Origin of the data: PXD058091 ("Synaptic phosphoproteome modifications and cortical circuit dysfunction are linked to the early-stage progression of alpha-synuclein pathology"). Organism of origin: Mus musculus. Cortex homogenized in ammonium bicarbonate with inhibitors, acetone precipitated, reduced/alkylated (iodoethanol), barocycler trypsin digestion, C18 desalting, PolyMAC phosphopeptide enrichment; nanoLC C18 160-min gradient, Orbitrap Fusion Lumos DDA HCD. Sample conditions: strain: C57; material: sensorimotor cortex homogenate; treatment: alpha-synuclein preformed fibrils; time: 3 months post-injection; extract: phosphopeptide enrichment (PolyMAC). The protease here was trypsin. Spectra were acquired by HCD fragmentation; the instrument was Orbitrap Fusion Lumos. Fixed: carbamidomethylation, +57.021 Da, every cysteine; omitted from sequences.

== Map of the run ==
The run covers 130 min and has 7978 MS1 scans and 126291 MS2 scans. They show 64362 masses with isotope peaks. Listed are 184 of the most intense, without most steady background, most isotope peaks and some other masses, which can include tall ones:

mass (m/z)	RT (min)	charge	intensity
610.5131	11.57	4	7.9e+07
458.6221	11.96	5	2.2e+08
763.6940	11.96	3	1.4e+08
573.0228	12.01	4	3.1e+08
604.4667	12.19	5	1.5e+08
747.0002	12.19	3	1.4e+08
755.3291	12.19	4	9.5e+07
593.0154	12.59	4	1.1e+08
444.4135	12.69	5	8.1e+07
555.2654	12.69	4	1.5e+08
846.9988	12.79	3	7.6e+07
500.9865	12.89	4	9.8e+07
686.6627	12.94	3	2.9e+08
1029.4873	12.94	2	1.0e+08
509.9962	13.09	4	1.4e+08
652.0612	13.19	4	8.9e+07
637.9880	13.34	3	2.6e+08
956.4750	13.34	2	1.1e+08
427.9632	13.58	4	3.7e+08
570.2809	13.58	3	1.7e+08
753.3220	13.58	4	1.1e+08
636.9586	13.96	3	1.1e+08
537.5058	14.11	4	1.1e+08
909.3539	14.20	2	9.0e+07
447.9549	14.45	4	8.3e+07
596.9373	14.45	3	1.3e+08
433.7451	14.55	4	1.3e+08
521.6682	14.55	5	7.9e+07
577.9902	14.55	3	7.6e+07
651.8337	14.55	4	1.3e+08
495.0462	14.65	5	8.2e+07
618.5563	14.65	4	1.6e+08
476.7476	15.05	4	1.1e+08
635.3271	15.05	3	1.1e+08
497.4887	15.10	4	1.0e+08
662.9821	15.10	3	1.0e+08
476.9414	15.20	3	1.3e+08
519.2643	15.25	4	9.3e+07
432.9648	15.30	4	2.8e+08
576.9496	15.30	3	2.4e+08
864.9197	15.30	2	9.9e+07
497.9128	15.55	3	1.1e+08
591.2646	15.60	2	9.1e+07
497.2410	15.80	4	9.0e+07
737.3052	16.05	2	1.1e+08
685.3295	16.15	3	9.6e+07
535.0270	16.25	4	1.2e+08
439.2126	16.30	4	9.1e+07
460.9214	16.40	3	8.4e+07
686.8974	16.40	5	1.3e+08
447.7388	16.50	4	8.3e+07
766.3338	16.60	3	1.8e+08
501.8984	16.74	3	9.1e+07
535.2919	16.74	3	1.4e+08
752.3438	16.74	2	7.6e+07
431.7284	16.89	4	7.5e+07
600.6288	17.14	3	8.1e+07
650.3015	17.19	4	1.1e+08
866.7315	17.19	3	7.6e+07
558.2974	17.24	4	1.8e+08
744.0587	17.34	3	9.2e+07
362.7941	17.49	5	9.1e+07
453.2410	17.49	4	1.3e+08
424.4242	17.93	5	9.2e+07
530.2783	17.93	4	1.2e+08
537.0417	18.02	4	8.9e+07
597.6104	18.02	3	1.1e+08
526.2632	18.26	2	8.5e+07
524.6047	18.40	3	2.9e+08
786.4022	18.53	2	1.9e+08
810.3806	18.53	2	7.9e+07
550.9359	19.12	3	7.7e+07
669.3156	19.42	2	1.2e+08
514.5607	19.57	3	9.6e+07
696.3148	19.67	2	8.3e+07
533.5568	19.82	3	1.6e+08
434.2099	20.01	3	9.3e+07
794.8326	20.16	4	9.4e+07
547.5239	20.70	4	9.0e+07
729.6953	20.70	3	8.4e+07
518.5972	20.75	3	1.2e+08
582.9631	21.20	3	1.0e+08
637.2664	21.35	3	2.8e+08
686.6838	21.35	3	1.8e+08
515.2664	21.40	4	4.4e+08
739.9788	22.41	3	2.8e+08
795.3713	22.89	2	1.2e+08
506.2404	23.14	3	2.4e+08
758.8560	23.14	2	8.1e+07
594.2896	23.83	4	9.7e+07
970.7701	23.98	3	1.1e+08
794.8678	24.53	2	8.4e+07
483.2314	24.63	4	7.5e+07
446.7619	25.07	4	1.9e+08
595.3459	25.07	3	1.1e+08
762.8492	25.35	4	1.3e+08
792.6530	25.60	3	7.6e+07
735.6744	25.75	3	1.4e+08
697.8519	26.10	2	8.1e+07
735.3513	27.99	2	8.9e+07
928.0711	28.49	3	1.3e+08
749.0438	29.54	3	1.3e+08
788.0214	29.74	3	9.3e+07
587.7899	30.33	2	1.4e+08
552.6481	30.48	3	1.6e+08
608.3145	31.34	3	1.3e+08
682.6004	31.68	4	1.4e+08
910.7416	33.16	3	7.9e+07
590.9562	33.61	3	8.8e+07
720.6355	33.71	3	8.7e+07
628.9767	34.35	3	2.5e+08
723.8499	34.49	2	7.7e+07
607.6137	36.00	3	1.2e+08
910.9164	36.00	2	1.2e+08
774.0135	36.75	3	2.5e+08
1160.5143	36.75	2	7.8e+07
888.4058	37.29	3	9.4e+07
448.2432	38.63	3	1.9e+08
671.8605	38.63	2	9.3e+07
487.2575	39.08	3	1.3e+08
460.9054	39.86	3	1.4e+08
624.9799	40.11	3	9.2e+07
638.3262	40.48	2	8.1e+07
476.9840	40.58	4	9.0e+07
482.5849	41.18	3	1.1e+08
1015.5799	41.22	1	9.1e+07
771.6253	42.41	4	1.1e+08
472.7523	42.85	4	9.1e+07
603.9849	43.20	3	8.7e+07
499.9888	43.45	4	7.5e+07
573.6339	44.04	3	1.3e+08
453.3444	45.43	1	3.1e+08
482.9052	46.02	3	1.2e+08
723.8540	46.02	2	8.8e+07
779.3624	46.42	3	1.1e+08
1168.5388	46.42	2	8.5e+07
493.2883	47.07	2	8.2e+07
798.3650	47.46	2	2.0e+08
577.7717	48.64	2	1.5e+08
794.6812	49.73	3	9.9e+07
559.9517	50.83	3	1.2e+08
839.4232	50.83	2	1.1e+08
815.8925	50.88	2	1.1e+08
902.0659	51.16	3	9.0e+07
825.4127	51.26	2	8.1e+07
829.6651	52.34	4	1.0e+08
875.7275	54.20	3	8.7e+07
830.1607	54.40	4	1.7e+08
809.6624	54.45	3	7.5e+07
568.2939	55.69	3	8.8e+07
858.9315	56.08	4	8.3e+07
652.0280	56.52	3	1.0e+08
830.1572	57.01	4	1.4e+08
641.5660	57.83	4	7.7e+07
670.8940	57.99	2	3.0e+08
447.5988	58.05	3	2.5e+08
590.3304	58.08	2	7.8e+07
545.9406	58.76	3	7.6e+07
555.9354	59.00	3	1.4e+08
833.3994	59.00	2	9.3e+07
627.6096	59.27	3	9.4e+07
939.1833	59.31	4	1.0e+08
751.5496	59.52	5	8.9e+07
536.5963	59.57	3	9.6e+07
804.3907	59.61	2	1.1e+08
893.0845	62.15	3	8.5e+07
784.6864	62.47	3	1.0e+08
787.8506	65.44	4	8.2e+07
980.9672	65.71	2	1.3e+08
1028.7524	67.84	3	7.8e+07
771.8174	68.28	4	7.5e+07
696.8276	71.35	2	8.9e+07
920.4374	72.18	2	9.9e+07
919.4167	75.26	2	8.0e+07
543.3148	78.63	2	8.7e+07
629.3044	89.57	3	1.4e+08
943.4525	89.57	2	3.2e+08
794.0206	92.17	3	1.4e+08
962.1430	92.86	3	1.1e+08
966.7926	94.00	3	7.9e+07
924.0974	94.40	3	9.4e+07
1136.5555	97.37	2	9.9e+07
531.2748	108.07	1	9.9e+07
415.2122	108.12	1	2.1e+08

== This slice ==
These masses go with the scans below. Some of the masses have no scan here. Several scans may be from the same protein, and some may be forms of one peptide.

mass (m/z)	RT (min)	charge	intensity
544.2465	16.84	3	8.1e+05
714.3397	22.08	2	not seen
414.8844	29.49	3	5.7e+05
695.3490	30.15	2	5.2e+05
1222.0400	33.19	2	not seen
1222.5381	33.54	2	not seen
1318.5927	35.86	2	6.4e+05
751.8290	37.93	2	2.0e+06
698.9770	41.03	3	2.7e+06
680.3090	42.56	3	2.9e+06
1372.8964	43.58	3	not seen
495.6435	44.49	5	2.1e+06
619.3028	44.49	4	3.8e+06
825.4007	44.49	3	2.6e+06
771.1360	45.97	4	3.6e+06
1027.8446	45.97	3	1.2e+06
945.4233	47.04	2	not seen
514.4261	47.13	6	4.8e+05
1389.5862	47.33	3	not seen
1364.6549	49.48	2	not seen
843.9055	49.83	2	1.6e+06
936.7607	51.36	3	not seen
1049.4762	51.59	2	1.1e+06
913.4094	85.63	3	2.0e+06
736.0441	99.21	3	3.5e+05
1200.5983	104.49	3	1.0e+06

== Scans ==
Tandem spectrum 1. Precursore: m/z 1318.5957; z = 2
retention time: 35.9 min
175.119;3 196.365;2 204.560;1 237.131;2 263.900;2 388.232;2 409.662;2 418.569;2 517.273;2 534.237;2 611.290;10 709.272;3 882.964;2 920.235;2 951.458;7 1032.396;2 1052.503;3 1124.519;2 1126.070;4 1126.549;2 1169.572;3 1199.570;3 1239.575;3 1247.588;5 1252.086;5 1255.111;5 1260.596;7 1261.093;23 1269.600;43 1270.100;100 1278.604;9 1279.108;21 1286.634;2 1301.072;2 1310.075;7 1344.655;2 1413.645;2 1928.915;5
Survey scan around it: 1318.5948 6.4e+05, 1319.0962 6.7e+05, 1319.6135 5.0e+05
Peak labels:
* 175.119 = y_1
* 388.232 = y_3
* 517.273 = y_4
* 611.290 = b_6-H3PO4
* 709.272 = b_6
* 951.458 = y_8
* 1052.503 = y_9
* 1199.570 = y_10
* 1269.600 = precursor-H3PO4++
* 1270.100 = precursor-H3PO4++ isotope
* 1310.075 = precursor-NH3++
Leading candidate: NSS(+79.97)PRSPTNSSEIFTPAHEENVR
Confidence: about even
Also possible: NSSPRS(+79.97)PTNSSEIFTPAHEENVR, about even; NS(+79.97)SPRSPTNSSEIFTPAHEENVR, less likely
Positional isomers that this scan does not fully resolve.
From: Mapk-regulated corepressor-interacting protein 1 (Mcrip1, Q3UGS4)

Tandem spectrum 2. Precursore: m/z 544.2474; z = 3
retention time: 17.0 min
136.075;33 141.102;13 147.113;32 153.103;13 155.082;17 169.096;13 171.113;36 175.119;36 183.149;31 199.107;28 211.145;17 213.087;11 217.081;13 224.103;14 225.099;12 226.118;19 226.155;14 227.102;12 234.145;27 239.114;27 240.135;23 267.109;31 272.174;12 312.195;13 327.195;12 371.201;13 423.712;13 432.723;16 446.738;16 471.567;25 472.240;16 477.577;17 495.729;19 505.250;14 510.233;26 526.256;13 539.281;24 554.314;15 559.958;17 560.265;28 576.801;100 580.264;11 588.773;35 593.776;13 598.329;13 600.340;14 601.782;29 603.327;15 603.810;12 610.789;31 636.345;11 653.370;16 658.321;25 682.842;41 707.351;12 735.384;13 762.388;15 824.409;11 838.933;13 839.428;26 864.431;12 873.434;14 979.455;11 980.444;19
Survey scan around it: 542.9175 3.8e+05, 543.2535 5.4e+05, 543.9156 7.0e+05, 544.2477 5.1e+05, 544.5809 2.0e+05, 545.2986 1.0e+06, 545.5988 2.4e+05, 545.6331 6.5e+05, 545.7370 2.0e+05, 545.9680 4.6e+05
Peak labels:
* 147.113 = y_1
* 171.113 = a_2
* 199.107 = b_2
* 234.145 = y_2
* 312.195 = b_3
* 371.201 = y_3
* 423.712 = y_7-H2O++
* 432.723 = y_7++
* 510.233 = y_13+++
* 560.265 = y_10-H3PO4++
* 598.329 = y_5
* 610.789 = y_11-H3PO4++
* 735.384 = y_6
* 864.431 = y_7
* 979.455 = y_8
Leading candidate: TPLTS(+79.97)ADEHNIHSK picked at isotope +1
Confidence: highly likely
Also possible: TPLT(+79.97)SADEHNIHSK picked at isotope +1, less likely
Positional isomers that this scan does not fully resolve.
From: Centrosomal protein of 170 kDa (Cep170, Q6A065)

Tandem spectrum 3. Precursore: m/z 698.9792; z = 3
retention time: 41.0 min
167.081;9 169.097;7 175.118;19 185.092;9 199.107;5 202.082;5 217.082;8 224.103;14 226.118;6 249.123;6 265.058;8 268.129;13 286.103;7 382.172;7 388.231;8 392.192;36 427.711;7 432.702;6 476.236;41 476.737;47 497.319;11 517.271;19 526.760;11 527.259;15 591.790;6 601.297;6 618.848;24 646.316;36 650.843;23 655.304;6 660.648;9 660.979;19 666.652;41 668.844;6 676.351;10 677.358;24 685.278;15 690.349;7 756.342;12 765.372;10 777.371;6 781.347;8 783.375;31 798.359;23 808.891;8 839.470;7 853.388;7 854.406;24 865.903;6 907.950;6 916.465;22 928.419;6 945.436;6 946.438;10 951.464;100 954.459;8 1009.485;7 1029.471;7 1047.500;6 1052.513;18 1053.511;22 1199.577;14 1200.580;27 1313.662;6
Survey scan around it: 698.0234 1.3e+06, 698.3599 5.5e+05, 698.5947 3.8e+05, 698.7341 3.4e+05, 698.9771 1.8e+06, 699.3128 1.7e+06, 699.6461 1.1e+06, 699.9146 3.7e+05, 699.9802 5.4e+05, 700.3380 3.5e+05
Peak labels:
* 167.081 = b_2-H3PO4
* 169.097 = int. PA
* 175.118 = y_1
* 199.107 = int. PT
* 202.082 = int. NS
* 217.082 = int. SE
* 249.123 = int. FT
* 265.058 = b_2
* 268.129 = b_3-H3PO4
* 382.172 = b_4-H3PO4
* 388.231 = y_3
* 392.192 = y_6++
* 427.711 = y_7++
* 476.236 = y_8++
* 476.737 = y_8++ isotope
* 517.271 = y_4
* 526.760 = y_9++
* 646.316 = y_5
* 685.278 = b_7-H3PO4
* 765.372 = y_6-H2O
* 783.375 = y_6
* 798.359 = b_8-H3PO4
* 854.406 = y_7
* 945.436 = b_9-H3PO4
* 951.464 = y_8
* 1052.513 = y_9
* 1053.511 = y_9 isotope
* 1199.577 = y_10
Leading candidate: S(+79.97)PTNSSEIFTPAHEENVR
Confidence: more likely than not
Also possible: SPTNSS(+79.97)EIFTPAHEENVR, less likely; SPTNS(+79.97)SEIFTPAHEENVR, less likely
Positional isomers that this scan does not fully resolve.
From: Mapk-regulated corepressor-interacting protein 1 (Mcrip1, Q3UGS4)

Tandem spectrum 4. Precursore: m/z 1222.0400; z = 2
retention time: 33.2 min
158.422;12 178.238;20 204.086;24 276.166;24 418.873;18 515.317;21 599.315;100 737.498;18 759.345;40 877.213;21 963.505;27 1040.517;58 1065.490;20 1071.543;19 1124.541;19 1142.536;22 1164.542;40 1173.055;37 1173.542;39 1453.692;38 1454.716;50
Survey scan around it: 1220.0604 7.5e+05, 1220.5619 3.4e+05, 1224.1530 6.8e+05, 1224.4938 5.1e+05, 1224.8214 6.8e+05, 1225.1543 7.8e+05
Peak labels:
* 276.166 = y_2
* 599.315 = y_5
* 759.345 = y_6
* 1040.517 = y_9
* 1124.541 = y_10-NH3
* 1173.055 = precursor-H3PO4++
Leading candidate: SSPVNNHSS(+79.97)PSQTPALCPPETR
Confidence: less likely
Also possible: SS(+79.97)PVNNHSSPSQTPALCPPETR, less likely; S(+79.97)SPVNNHSSPSQTPALCPPETR, less likely; SSPVNNHS(+79.97)SPSQTPALCPPETR, less likely
Positional isomers that this scan does not fully resolve.
From: Centrosomal protein of 170 kDa (Cep170, Q6A065), if the peptide is right

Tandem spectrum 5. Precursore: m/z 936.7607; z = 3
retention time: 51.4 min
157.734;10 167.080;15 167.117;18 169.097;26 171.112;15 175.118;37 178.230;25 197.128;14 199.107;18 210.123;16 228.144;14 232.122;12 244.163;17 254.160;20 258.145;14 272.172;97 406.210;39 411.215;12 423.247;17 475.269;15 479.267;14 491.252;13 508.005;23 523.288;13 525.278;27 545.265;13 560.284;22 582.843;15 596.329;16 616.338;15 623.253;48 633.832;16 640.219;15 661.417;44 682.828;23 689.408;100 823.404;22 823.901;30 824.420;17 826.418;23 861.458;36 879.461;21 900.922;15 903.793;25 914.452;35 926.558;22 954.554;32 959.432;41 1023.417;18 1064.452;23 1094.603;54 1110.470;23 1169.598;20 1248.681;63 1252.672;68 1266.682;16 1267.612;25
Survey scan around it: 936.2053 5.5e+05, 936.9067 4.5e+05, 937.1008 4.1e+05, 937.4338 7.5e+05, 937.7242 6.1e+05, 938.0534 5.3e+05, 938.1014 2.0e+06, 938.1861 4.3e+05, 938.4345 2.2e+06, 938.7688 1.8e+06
Peak labels:
* 169.097 = int. AP
* 175.118 = y_1
* 228.144 = b_2
* 254.160 = y_2-H2O
* 272.172 = y_2
* 479.267 = b_5
* 525.278 = y_5-H3PO4
* 596.329 = b_13-H3PO4++
* 623.253 = y_5
* 661.417 = a_7
* 682.828 = y_14-H3PO4++
* 689.408 = b_7
* 861.458 = y_9-H3PO4
* 926.558 = a_10
* 954.554 = b_10
* 959.432 = y_9
* 1094.603 = b_12-H3PO4
* 1248.681 = b_14-H3PO4
Leading candidate: RAPPGPLPPAAS(+79.97)PGPPAAS(+79.97)PPAAPSS(+79.97)PR
Confidence: highly likely
Also possible: RAPPGPLPPAAS(+79.97)PGPPAAS(+79.97)PPAAPS(+79.97)SPR, less likely
Positional isomers that this scan does not fully resolve.
From: Potassium/sodium hyperpolarization-activated cyclic nucleotide-gated channel 2 (Hcn2, O88703)

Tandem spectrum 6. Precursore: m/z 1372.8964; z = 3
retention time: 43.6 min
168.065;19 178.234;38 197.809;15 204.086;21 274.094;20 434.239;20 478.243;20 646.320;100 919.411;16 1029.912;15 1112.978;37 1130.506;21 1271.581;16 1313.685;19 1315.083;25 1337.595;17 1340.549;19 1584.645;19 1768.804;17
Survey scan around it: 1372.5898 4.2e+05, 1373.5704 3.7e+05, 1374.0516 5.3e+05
Peak labels:
* 434.239 = y_3
* 646.320 = y_5
* 919.411 = y_8
* 1112.978 = y_20++
Leading candidate: SVSDPTSCTSSEAVS(+79.97)TSQPAMAACQHQHSSTGDPDTWK picked at isotope +1
Confidence: less likely
Also possible: SVSDPTSCTSS(+79.97)EAVSTSQPAMAACQHQHSSTGDPDTWK picked at isotope +1, less likely; SVSDPTSCTS(+79.97)SEAVSTSQPAMAACQHQHSSTGDPDTWK picked at isotope +1, less likely; SVSDPTS(+79.97)CTSSEAVSTSQPAMAACQHQHSSTGDPDTWK picked at isotope +1, less likely
Positional isomers that this scan does not fully resolve.
From: Protein ENTREP2 (Entrep2, Q6A044), if the peptide is right

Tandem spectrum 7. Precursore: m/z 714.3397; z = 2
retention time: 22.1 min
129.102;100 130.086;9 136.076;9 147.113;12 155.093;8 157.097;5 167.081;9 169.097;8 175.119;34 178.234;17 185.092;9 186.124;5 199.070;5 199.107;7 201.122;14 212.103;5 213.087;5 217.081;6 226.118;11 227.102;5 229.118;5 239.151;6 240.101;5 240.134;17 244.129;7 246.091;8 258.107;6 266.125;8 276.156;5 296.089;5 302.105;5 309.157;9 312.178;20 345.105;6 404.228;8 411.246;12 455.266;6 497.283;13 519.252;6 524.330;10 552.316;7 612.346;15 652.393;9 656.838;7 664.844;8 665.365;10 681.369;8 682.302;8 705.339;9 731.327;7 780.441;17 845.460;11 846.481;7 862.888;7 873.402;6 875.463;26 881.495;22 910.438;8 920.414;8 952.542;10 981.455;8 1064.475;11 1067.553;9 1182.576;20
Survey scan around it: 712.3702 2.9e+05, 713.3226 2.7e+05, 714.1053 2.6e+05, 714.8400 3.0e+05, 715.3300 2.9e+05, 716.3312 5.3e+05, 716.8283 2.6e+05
Peak labels:
* 175.119 = y_1
* 246.091 = b_2
* 312.178 = y_2
* 345.105 = int. NDD
* 411.246 = y_3
* 524.330 = y_4
* 652.393 = y_5
* 705.339 = precursor-H2O++
* 780.441 = y_6
* 881.495 = y_7
* 952.542 = y_8
* 1067.553 = y_9
* 1182.576 = y_10
Leading candidate: MNDDATQQLVHR
Confidence: almost certain
From: Copine-4 (Cpne4, Q8BLR2)

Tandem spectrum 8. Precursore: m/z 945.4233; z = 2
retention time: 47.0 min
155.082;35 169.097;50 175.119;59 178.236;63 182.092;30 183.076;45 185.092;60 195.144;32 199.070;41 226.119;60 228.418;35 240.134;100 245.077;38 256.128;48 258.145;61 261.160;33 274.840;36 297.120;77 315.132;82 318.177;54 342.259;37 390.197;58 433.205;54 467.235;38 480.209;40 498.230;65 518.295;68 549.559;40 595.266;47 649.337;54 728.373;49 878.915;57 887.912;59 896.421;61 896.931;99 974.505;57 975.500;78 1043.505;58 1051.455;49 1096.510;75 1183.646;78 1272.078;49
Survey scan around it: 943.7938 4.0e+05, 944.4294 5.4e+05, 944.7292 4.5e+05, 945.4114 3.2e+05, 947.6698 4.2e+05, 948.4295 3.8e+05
Peak labels:
* 182.092 = b_2-H2O
* 183.076 = b_2-NH3
* 258.145 = y_2-H2O
* 297.120 = b_3-H2O
* 315.132 = b_3
* 390.197 = y_3
* 518.295 = y_4
* 649.337 = y_5
* 974.505 = y_8
Leading candidate: QADLSFSS(+79.97)PVEMKNEK
Confidence: more likely than not
Also possible: QADLSFS(+79.97)SPVEMKNEK, less likely
Positional isomers that this scan does not fully resolve.
From: Heterogeneous nuclear ribonucleoproteins C1/C2 (Hnrnpc, Q9Z204)

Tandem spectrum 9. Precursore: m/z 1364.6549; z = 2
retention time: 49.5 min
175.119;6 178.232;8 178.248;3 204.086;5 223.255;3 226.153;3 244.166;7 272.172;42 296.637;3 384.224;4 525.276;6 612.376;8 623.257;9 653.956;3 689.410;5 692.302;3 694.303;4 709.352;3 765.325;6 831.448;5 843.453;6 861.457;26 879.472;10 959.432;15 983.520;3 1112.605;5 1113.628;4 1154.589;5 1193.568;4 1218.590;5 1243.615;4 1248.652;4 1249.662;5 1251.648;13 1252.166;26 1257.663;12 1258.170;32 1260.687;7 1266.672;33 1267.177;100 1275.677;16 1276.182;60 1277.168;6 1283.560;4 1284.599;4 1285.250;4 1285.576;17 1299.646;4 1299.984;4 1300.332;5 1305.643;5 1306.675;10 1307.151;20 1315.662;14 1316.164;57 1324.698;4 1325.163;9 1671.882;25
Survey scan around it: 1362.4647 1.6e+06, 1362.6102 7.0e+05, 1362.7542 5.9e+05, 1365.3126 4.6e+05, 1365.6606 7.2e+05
Compared with scan 5, this peptide measures about 79.97 Da lighter. The peaks in common include that scan's b_7, y_1, y_2, y_5 and y_9.
Peak labels:
* 175.119 = y_1
* 272.172 = y_2
* 525.276 = y_5-H3PO4
* 623.257 = y_5
* 689.410 = b_7
* 694.303 = y_6
* 765.325 = y_7
* 861.457 = y_9-H3PO4
* 959.432 = y_9
* 1112.605 = b_12
* 1193.568 = y_25-H2O++
* 1249.662 = b_14-NH3
* 1266.672 = b_14
* 1315.662 = precursor-H3PO4++
* 1671.882 = b_19-H3PO4
Leading candidate: RAPPGPLPPAASPGPPAAS(+79.97)PPAAPSS(+79.97)PR
Confidence: highly likely
From: Potassium/sodium hyperpolarization-activated cyclic nucleotide-gated channel 2 (Hcn2, O88703)

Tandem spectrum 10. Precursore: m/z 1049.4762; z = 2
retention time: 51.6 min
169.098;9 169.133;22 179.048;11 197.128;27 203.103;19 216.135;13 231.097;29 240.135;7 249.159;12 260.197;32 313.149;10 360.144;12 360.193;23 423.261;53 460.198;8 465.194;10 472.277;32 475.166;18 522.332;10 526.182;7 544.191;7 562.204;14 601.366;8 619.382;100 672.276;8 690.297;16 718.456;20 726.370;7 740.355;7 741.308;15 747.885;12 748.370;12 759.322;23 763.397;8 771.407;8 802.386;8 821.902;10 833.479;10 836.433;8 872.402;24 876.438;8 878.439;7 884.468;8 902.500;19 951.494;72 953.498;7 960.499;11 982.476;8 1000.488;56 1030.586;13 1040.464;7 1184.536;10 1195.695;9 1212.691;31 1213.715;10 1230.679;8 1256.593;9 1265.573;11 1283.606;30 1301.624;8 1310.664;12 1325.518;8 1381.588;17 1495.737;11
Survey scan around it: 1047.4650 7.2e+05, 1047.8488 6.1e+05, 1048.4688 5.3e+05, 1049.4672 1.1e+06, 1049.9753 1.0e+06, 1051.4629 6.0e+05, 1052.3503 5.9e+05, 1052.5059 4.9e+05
Peak labels:
* 169.133 = int. VP-CO
* 197.128 = int. VP
* 203.103 = a_2
* 216.135 = int. SK
* 231.097 = b_2
* 260.197 = y_2
* 360.144 = b_3
* 360.193 = int. PVY
* 423.261 = y_3
* 475.166 = b_4
* 522.332 = y_4
* 544.191 = b_5-H2O
* 562.204 = b_5
* 619.382 = y_5
* 672.276 = b_6-H2O
* 690.297 = b_6
* 718.456 = y_6
* 759.322 = b_7-H3PO4
* 763.397 = y_13-H3PO4++
* 833.479 = y_7
* 872.402 = b_8-H3PO4
* 902.500 = y_8-H3PO4
* 982.476 = y_8-H2O
* 1000.488 = y_8
* 1030.586 = y_9-H3PO4
* 1040.464 = precursor-H2O++
* 1310.664 = y_11-H3PO4
* 1381.588 = b_12-H3PO4
Leading candidate: TEEDSKS(+79.97)IKS(+79.97)DVPVYLK
Confidence: almost certain
From: Centrosomal protein of 170 kDa (Cep170, Q6A065)

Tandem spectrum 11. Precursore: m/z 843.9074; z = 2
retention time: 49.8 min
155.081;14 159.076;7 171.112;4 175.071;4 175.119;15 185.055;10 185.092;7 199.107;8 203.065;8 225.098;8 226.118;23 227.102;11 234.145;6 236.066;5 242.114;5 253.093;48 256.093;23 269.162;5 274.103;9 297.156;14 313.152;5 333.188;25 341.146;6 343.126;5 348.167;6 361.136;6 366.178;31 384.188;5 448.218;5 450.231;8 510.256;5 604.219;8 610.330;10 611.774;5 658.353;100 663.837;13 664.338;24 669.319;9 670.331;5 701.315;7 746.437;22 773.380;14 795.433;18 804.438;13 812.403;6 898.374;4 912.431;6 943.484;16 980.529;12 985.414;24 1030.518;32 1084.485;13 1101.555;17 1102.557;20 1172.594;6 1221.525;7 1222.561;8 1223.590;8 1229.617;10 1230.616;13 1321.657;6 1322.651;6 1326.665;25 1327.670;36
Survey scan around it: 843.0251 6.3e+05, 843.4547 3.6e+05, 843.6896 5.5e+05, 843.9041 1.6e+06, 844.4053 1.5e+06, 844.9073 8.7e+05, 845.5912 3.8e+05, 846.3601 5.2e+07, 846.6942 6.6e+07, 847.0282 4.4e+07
Peak labels:
* 175.071 = a_2
* 175.119 = y_1
* 185.055 = b_2-H2O
* 203.065 = b_2
* 226.118 = int. PGA
* 242.114 = int. SPG
* 256.093 = b_3-H2O
* 274.103 = b_3
* 297.156 = int. PGAA
* 313.152 = int. ASPG
* 333.188 = y_3
* 343.126 = b_4-H2O
* 361.136 = b_4
* 384.188 = int. PGAAS
* 448.218 = y_4
* 658.353 = y_6
* 663.837 = y_14++
* 773.380 = y_7
* 943.484 = y_9
* 1030.518 = y_10
* 1101.555 = y_11
* 1102.557 = y_11 isotope
* 1172.594 = y_12
* 1229.617 = y_13
* 1230.616 = y_13 isotope
* 1326.665 = y_14
* 1327.670 = y_14 isotope
Leading candidate: DSASPGAASGLDPLDSAR
Confidence: highly likely
From: Potassium/sodium hyperpolarization-activated cyclic nucleotide-gated channel 2 (Hcn2, O88703)

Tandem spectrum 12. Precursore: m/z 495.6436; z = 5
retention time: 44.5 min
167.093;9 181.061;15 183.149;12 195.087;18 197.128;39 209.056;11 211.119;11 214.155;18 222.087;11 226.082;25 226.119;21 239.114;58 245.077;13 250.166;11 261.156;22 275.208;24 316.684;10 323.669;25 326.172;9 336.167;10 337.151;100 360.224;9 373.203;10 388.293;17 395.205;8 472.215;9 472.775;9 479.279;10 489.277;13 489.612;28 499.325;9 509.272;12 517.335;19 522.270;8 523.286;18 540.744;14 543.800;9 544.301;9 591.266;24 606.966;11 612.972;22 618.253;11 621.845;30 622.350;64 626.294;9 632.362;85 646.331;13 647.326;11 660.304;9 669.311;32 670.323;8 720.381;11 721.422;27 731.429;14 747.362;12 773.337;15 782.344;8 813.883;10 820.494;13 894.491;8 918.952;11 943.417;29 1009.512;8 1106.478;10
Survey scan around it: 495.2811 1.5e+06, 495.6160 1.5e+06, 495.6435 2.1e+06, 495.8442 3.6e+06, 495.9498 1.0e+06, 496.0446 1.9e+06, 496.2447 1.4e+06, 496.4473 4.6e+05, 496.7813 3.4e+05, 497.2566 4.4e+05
Peak labels:
* 226.082 = b_2-H2O
* 250.166 = y_4-H2O++
* 275.208 = y_2
* 316.684 = y_5++
* 326.172 = int. PID
* 336.167 = int. THP
* 388.293 = y_3
* 395.205 = int. GVTH
* 499.325 = y_4-H2O
* 517.335 = y_4
* 612.972 = y_15+++
* 626.294 = int. PIDYH
* 632.362 = y_5
* 731.429 = y_6
* 747.362 = y_12-H2O++
* 782.344 = b_14-NH3++
* 813.883 = y_13++
* 894.491 = y_7
* 918.952 = y_15++
* 1009.512 = y_8
Leading candidate: ENGVTHPIDYHTTDYVDEIKK
Confidence: highly likely
From: Synaptic vesicle membrane protein VAT-1 homolog (Vat1, Q62465)
Likely interfering peptide: QIGVEHVVVYVNK/3 at m/z 495.28, with y_2 261.156, y_3 360.224, y_4 523.286, y_6 721.422, y_7 820.494

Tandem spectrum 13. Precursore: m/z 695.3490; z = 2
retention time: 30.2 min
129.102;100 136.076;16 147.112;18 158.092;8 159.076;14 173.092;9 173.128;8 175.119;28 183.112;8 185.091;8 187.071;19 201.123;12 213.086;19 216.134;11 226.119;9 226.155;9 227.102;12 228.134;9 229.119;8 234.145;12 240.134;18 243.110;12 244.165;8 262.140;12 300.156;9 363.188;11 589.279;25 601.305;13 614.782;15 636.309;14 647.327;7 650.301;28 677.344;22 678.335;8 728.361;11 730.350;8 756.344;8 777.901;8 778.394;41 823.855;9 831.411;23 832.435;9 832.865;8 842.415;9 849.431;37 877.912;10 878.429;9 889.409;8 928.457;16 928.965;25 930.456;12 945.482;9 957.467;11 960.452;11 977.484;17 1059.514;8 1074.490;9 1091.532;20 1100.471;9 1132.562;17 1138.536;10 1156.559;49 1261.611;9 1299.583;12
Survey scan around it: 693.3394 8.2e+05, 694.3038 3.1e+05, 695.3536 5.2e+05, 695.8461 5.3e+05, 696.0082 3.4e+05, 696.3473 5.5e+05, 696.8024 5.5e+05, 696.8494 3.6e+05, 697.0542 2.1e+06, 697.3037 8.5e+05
Peak labels:
* 129.102 = y_1-H2O
* 147.112 = y_1
* 216.134 = y_2-H2O
* 234.145 = y_2
* 240.134 = b_2-H2O
* 363.188 = y_3
* 928.457 = b_7
* 1132.562 = y_9
* 1138.536 = b_9-H2O
* 1156.559 = b_9
* 1261.611 = y_10
Leading candidate: KERPHS(+79.97)LVESK
Confidence: almost certain
From: Protein ENTREP2 (Entrep2, Q6A044)

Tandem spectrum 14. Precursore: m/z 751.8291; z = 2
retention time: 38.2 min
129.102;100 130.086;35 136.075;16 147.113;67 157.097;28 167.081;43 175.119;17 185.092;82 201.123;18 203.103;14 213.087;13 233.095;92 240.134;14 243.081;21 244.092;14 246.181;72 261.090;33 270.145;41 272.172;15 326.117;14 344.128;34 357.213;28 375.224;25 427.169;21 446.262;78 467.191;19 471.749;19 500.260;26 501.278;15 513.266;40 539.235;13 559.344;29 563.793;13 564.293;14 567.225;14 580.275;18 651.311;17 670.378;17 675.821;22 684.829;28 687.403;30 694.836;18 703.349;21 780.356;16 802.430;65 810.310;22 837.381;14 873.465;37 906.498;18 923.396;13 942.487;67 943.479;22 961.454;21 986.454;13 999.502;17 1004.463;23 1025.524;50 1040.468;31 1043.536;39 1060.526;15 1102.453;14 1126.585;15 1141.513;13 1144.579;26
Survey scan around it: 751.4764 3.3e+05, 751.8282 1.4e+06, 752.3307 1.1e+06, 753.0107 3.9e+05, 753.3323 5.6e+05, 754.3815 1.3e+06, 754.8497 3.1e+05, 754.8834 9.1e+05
Peak labels:
* 129.102 = y_1-H2O
* 130.086 = y_1-NH3
* 147.113 = y_1
* 185.092 = int. TT-H2O
* 203.103 = int. TT
* 233.095 = a_2
* 243.081 = b_2-H2O
* 244.092 = int. DQ
* 246.181 = y_2
* 261.090 = b_2
* 344.128 = b_3-H2O
* 357.213 = y_3-H2O
* 375.224 = y_3
* 446.262 = y_4
* 471.749 = y_9-H3PO4++
* 559.344 = y_5
* 670.378 = y_6-NH3
* 687.403 = y_6
* 802.430 = y_7
* 873.465 = y_8
* 942.487 = y_9-H3PO4
* 1040.468 = y_9
* 1043.536 = y_10-H3PO4
* 1141.513 = y_10
* 1144.579 = y_11-H3PO4
Leading candidate: EMTTS(+79.97)ADQIAEVK
Confidence: almost certain
From: Protein phosphatase Slingshot homolog 2 (Ssh2, Q5SW75)

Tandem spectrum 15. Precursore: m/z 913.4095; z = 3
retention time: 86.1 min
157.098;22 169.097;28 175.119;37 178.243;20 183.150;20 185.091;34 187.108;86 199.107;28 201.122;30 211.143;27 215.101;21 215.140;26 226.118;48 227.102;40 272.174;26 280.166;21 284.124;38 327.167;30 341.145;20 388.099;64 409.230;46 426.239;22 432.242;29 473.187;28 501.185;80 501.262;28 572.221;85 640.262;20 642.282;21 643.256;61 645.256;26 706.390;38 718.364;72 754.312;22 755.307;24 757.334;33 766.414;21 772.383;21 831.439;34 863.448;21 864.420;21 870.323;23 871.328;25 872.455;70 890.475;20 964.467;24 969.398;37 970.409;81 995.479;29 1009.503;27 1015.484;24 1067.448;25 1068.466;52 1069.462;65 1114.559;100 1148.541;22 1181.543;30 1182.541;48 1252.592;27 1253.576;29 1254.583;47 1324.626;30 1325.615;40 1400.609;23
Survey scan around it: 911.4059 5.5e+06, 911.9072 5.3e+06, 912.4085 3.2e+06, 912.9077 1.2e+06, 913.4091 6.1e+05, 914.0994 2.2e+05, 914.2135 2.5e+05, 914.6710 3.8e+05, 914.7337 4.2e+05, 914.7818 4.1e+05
Peak labels: none made
Leading candidate: unassigned

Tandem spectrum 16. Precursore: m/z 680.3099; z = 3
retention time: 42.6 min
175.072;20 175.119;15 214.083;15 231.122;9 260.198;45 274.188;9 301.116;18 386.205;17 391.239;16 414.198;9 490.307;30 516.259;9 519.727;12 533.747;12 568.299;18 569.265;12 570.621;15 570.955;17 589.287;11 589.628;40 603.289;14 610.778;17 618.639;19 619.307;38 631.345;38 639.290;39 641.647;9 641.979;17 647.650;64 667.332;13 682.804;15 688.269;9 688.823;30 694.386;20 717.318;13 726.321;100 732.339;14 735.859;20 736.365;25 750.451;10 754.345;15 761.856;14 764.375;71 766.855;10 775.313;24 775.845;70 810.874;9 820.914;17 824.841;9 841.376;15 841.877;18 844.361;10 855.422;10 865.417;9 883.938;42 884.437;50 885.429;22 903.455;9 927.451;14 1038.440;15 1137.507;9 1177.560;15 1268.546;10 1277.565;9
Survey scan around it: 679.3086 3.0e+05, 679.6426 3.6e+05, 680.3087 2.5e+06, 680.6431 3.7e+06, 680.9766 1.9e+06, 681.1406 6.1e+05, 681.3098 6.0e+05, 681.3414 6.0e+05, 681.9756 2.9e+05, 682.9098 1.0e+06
Peak labels:
* 175.072 = b_2
* 214.083 = b_3-H2O
* 260.198 = y_2
* 301.116 = b_4-H3PO4
* 391.239 = y_3
* 414.198 = b_5-H3PO4
* 490.307 = y_4
* 589.287 = y_10++
* 603.289 = b_12-H3PO4++
* 647.650 = precursor-H3PO4+++
* 667.332 = y_11++
* 726.321 = b_14-H3PO4++
* 735.859 = y_12++
* 736.365 = y_6
* 764.375 = y_13++
* 775.313 = b_14++
* 775.845 = b_15-H3PO4++
* 820.914 = y_14++
* 824.841 = b_15++
* 841.376 = b_16-H3PO4++
* 841.877 = b_16-H3PO4++ isotope
* 844.361 = b_8-H2O
* 855.422 = y_15-H3PO4++
* 865.417 = y_7
* 883.938 = y_16-H3PO4++
* 884.437 = y_16-H3PO4++ isotope
* 927.451 = y_17-H3PO4++
* 1177.560 = y_10
Leading candidate: SSGS(+79.97)LGHRPSQEMDVMLK
Confidence: almost certain
From: Centrosomal protein of 170 kDa (Cep170, Q6A065)

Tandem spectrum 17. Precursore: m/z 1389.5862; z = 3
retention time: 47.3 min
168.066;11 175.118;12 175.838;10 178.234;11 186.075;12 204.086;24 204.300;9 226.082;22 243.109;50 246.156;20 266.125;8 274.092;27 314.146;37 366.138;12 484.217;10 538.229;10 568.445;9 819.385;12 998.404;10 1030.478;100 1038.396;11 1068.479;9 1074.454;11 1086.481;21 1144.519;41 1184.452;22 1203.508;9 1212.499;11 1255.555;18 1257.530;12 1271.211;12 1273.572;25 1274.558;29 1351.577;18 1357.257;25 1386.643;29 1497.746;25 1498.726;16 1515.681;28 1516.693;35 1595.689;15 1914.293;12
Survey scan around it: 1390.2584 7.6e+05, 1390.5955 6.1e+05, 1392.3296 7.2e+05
Peak labels:
* 175.118 = y_1
* 226.082 = b_2-NH3
* 243.109 = b_2
* 246.156 = y_2
* 314.146 = b_3
* 484.217 = b_5-H3PO4
* 819.385 = y_7
* 1030.478 = y_9
* 1144.519 = y_10
* 1255.555 = y_11-H2O
* 1273.572 = y_11
* 1351.577 = y_36+++
* 1386.643 = y_12
* 1515.681 = y_13
* 1516.693 = y_13 isotope
Leading candidate: NQATS(+79.97)ASSEKDNDDDQSDKGTYTIELENPNSEEVEAR
Confidence: less likely
Also possible: NQATSAS(+79.97)SEKDNDDDQSDKGTYTIELENPNSEEVEAR, less likely; NQATSASS(+79.97)EKDNDDDQSDKGTYTIELENPNSEEVEAR, less likely; NQATSASSEKDNDDDQS(+79.97)DKGTYTIELENPNSEEVEAR, less likely
Positional isomers that this scan does not fully resolve.
From: Centrosomal protein of 170 kDa (Cep170, Q6A065), if the peptide is right

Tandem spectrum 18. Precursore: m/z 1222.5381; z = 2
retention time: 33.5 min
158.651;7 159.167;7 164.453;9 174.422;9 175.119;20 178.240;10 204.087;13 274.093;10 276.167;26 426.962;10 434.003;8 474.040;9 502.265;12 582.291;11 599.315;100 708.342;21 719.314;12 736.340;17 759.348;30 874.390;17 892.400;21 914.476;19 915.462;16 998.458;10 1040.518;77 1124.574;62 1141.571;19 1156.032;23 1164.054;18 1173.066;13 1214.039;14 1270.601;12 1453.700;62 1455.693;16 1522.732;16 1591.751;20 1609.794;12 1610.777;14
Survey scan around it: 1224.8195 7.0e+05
Peak labels:
* 175.119 = y_1
* 276.167 = y_2
* 502.265 = y_4
* 582.291 = y_5-NH3
* 599.315 = y_5
* 708.342 = a_7
* 719.314 = b_7-NH3
* 736.340 = b_7
* 759.348 = y_6
* 892.400 = b_9-H3PO4
* 1040.518 = y_9
* 1141.571 = y_10
* 1453.700 = y_13
* 1522.732 = y_14-H3PO4
Leading candidate: SSPVNNHSS(+79.97)PSQTPALCPPETR picked at isotope +1
Confidence: highly likely
From: Centrosomal protein of 170 kDa (Cep170, Q6A065)

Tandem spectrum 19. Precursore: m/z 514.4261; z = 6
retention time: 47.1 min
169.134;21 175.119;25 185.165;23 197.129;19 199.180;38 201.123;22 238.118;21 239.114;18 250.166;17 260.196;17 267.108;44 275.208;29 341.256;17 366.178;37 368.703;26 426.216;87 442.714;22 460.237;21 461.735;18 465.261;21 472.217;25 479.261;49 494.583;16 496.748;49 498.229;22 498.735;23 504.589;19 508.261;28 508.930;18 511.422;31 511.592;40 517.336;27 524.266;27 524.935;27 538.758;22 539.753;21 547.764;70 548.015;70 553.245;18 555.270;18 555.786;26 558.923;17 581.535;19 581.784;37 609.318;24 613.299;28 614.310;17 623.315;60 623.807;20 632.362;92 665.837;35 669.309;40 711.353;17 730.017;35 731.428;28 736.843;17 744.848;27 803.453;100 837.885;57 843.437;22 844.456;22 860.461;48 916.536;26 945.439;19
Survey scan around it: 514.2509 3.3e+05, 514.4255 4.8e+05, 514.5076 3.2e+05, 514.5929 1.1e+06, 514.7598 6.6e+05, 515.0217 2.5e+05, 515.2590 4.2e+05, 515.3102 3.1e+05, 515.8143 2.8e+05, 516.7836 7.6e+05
Relative to scan 12, this peptide measures about 607.33 Da heavier. Recurring here: that scan's y_2, y_4, y_5 and y_6.
Peak labels:
* 239.114 = a_2
* 250.166 = y_4-H2O++
* 267.108 = b_2
* 275.208 = y_2
* 341.256 = int. VLK
* 366.178 = b_3
* 368.703 = b_6++
* 426.216 = b_7++
* 479.261 = b_4
* 496.748 = y_8-NH3++
* 504.589 = y_12+++
* 511.422 = precursor-H2O^6
* 511.592 = precursor-NH3^6
* 517.336 = y_4
* 524.266 = b_14+++
* 555.786 = y_9++
* 614.310 = b_11-H2O++
* 623.315 = b_11++
* 632.362 = y_5
* 665.837 = y_11-H2O++
* 730.017 = b_19+++
* 731.428 = y_6
Leading candidate: HEVLKEN(+0.98)GVTHPIDYHTTDYVDEIKK
Confidence: highly likely
From: Synaptic vesicle membrane protein VAT-1 homolog (Vat1, Q62465)

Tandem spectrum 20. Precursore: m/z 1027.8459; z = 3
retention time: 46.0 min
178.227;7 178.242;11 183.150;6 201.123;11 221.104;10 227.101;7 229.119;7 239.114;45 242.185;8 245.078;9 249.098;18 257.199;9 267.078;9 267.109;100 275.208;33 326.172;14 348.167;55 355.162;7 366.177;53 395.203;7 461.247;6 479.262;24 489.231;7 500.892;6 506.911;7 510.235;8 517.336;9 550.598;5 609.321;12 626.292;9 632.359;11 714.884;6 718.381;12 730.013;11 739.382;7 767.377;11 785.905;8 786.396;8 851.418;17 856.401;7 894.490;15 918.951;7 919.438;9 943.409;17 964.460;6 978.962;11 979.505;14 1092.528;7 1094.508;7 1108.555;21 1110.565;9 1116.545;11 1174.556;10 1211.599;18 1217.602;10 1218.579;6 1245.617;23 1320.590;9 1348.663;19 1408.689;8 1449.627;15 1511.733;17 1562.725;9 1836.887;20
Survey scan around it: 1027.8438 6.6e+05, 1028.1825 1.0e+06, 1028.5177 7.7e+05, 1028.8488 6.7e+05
Same neutral mass as scan 19, at another charge. Recurring here: scan 19's b_2, b_3, b_4, y_2, y_4 and y_5.
Peak labels:
* 201.123 = int. VT
* 229.119 = int. EV
* 239.114 = a_2
* 242.185 = int. LK
* 245.078 = int. EN(+0.98)
* 249.098 = b_2-H2O
* 267.109 = b_2
* 275.208 = y_2
* 326.172 = int. PID
* 348.167 = b_3-H2O
* 366.177 = b_3
* 395.203 = int. GVTH
* 461.247 = b_4-H2O
* 479.262 = b_4
* 489.231 = int. PIDY
* 517.336 = y_4
* 626.292 = int. PIDYH
* 632.359 = y_5
* 718.381 = b_6-H2O
* 785.905 = b_14++
* 851.418 = b_7
* 894.490 = y_7
* 918.951 = y_15++
* 978.962 = y_16-NH3++
* 1094.508 = b_19++
* 1108.555 = b_10
* 1110.565 = y_9
* 1211.599 = y_10
* 1245.617 = b_11
* 1348.663 = y_11
* 1511.733 = y_12
* 1836.887 = y_15
Leading candidate: HEVLKEN(+0.98)GVTHPIDYHTTDYVDEIKK
Confidence: highly likely
From: Synaptic vesicle membrane protein VAT-1 homolog (Vat1, Q62465)

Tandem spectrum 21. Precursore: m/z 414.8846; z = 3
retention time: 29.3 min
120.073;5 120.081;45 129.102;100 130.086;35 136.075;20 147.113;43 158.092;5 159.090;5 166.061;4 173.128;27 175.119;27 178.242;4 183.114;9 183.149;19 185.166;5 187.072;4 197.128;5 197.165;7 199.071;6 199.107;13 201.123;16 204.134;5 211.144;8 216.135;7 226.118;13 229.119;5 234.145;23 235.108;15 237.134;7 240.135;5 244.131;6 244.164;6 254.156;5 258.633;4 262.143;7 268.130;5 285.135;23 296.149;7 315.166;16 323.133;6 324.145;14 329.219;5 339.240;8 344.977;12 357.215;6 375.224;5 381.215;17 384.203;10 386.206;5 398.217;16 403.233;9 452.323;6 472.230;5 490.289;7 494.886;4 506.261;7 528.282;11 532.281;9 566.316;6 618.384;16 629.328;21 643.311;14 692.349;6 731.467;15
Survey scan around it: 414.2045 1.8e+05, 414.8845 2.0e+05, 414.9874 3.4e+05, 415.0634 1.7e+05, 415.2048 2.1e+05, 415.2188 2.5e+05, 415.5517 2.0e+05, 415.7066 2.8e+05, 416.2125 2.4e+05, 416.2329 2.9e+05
Peak labels:
* 120.081 = F immonium
* 129.102 = y_1-H2O
* 130.086 = y_1-NH3
* 147.113 = y_1
* 216.135 = y_2-H2O
* 234.145 = y_2
* 296.149 = y_7+++
* 329.219 = a_3
* 357.215 = b_3
* 381.215 = y_3
* 386.206 = y_6++
* 528.282 = y_4
* 643.311 = y_5
Leading candidate: KLDDKDFFSK
Confidence: almost certain
From: Copine-4 (Cpne4, Q8BLR2)

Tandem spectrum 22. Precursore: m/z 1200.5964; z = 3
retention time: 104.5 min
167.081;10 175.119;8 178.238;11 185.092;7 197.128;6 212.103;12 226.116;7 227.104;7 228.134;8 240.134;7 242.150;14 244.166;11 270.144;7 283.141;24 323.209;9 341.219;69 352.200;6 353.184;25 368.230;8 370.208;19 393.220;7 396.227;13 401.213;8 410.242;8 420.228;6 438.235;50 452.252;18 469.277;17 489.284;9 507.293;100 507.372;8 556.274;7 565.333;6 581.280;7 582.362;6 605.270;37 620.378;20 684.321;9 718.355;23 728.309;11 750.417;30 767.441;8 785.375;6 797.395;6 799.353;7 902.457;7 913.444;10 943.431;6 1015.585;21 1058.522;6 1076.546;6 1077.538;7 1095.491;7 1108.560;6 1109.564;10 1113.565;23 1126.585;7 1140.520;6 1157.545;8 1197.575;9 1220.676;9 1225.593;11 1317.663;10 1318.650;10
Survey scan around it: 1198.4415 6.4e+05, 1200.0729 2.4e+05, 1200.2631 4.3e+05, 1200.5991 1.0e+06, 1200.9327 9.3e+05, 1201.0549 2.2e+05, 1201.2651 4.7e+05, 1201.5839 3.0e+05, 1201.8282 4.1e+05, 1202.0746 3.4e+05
Peak labels:
* 212.103 = int. PN
* 228.134 = int. QV
* 242.150 = b_2
* 244.166 = y_2
* 283.141 = int. PNA
* 323.209 = y_3-H2O
* 341.219 = y_3
* 352.200 = b_3-H2O
* 353.184 = b_3-NH3
* 370.208 = b_3
* 396.227 = int. PNAI
* 410.242 = y_4-H3PO4
* 452.252 = b_4-NH3
* 469.277 = b_4
* 507.293 = y_5-H3PO4
* 565.333 = b_5-NH3
* 582.362 = b_5
* 605.270 = y_5
* 620.378 = y_6-H3PO4
* 718.355 = y_6
* 750.417 = b_7-NH3
* 767.441 = b_7
* 1015.585 = y_10-H3PO4
* 1109.564 = b_10-NH3
* 1113.565 = y_10
* 1126.585 = b_10
* 1317.663 = y_12
Leading candidate: QLQVINAMIDPDGTLEALNNMGFPNAILPS(+79.97)PPK picked at isotope +1
Confidence: more likely than not
Also possible: QLQVINAMIDPDGTLEALNN(+0.98)MGFPNAILPS(+79.97)PPK, less likely; QLQVINAMIDPDGTLEALN(+0.98)NMGFPNAILPS(+79.97)PPK, less likely
The extra dalton could be deamidation or an isotope peak.
From: Centrosomal protein of 170 kDa (Cep170, Q6A065)

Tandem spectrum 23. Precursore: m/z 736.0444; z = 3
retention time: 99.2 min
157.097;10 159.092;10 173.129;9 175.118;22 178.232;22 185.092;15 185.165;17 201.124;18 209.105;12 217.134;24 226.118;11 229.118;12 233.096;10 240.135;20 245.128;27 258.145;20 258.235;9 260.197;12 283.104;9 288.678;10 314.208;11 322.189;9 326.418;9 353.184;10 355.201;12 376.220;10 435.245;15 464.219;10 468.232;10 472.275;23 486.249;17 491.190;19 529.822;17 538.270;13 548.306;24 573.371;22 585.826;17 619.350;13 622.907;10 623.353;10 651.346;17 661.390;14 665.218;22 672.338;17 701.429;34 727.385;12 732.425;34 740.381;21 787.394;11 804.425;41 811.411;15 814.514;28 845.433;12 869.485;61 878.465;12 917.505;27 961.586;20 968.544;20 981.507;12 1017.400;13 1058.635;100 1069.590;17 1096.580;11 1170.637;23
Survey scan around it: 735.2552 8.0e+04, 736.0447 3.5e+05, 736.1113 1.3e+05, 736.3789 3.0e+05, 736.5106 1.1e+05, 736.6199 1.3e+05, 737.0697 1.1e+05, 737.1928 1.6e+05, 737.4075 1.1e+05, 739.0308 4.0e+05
Peak labels:
* 175.118 = y_1
* 240.135 = b_2
* 529.822 = y_9++
* 573.371 = y_5
* 665.218 = b_5
* 701.429 = y_6
* 814.514 = y_7
* 961.586 = y_8
* 1017.400 = b_9-H2O
* 1058.635 = y_9
Leading candidate: (-17.03)-QKS(+79.97)EEPSVSLPFLQTALLR
Confidence: more likely than not
Also possible: (-17.03)-QKSEEPS(+79.97)VSLPFLQTALLR, less likely; (-17.03)-QKSEEPSVS(+79.97)LPFLQTALLR, less likely
Positional isomers that this scan does not fully resolve.
From: Centrosomal protein of 170 kDa (Cep170, Q6A065)

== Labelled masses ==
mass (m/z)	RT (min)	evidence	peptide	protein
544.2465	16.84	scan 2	TPLTS(+79.97)ADEHNIHSK picked at isotope +1 (site uncertain)	Cep170
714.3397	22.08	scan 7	MNDDATQQLVHR	Cpne4
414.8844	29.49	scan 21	KLDDKDFFSK	Cpne4
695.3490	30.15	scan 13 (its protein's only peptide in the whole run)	KERPHS(+79.97)LVESK	Entrep2 (rests on one peptide)
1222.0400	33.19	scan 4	SSPVNNHSS(+79.97)PSQTPALCPPETR (only a guess)	Cep170, if the peptide is right
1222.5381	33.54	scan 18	SSPVNNHSS(+79.97)PSQTPALCPPETR picked at isotope +1	Cep170
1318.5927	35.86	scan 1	NSS(+79.97)PRSPTNSSEIFTPAHEENVR (site uncertain)	Mcrip1
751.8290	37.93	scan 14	EMTTS(+79.97)ADQIAEVK	Ssh2
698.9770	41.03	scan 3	S(+79.97)PTNSSEIFTPAHEENVR (site uncertain)	Mcrip1
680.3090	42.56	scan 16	SSGS(+79.97)LGHRPSQEMDVMLK	Cep170
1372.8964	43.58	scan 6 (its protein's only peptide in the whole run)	SVSDPTSCTSSEAVS(+79.97)TSQPAMAACQHQHSSTGDPDTWK picked at isotope +1 (only a guess)	Entrep2, if the peptide is right (rests on one peptide)
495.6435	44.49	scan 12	ENGVTHPIDYHTTDYVDEIKK	Vat1
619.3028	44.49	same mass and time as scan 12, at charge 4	ENGVTHPIDYHTTDYVDEIKK	Vat1
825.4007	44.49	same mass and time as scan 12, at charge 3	ENGVTHPIDYHTTDYVDEIKK	Vat1
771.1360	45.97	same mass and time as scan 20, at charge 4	HEVLKEN(+0.98)GVTHPIDYHTTDYVDEIKK	Vat1
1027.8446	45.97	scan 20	HEVLKEN(+0.98)GVTHPIDYHTTDYVDEIKK	Vat1
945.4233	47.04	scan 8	QADLSFSS(+79.97)PVEMKNEK (site uncertain)	Hnrnpc
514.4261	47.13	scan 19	HEVLKEN(+0.98)GVTHPIDYHTTDYVDEIKK	Vat1
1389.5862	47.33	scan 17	NQATS(+79.97)ASSEKDNDDDQSDKGTYTIELENPNSEEVEAR (only a guess)	Cep170, if the peptide is right
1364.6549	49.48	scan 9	RAPPGPLPPAASPGPPAAS(+79.97)PPAAPSS(+79.97)PR	Hcn2
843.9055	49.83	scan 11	DSASPGAASGLDPLDSAR	Hcn2
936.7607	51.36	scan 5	RAPPGPLPPAAS(+79.97)PGPPAAS(+79.97)PPAAPSS(+79.97)PR (site uncertain)	Hcn2
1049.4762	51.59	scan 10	TEEDSKS(+79.97)IKS(+79.97)DVPVYLK	Cep170
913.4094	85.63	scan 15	no label	-
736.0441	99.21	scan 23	(-17.03)-QKS(+79.97)EEPSVSLPFLQTALLR (site uncertain)	Cep170
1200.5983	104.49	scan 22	QLQVINAMIDPDGTLEALNNMGFPNAILPS(+79.97)PPK picked at isotope +1 (uncertain)	Cep170

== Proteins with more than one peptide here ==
- Scans 1 and 3: 2 peptides of Mapk-regulated corepressor-interacting protein 1 (Mcrip1, Q3UGS4). These scans cover residues 16-38 of its 97 residues.
- Scans 2, 10, 16, 18, 22 and 23: 6 peptides of Centrosomal protein of 170 kDa (Cep170, Q6A065). These scans cover residues 349-365, 441-477, 1044-1057, 1486-1518 and 1521-1542 of its 1588 residues. Scans 4 and 17 may belong here too.
- Scans 5, 9 and 11: 2 peptides of Potassium/sodium hyperpolarization-activated cyclic nucleotide-gated channel 2 (Hcn2, O88703). These scans cover residues 732-759 and 839-856 of its 863 residues.
- Scans 7 and 21: 2 peptides of Copine-4 (Cpne4, Q8BLR2). These scans cover residues 165-174 and 184-195 of its 557 residues.
- Scans 12, 19 and 20: 2 peptides of Synaptic vesicle membrane protein VAT-1 homolog (Vat1, Q62465). These scans cover residues 239-264 of its 406 residues.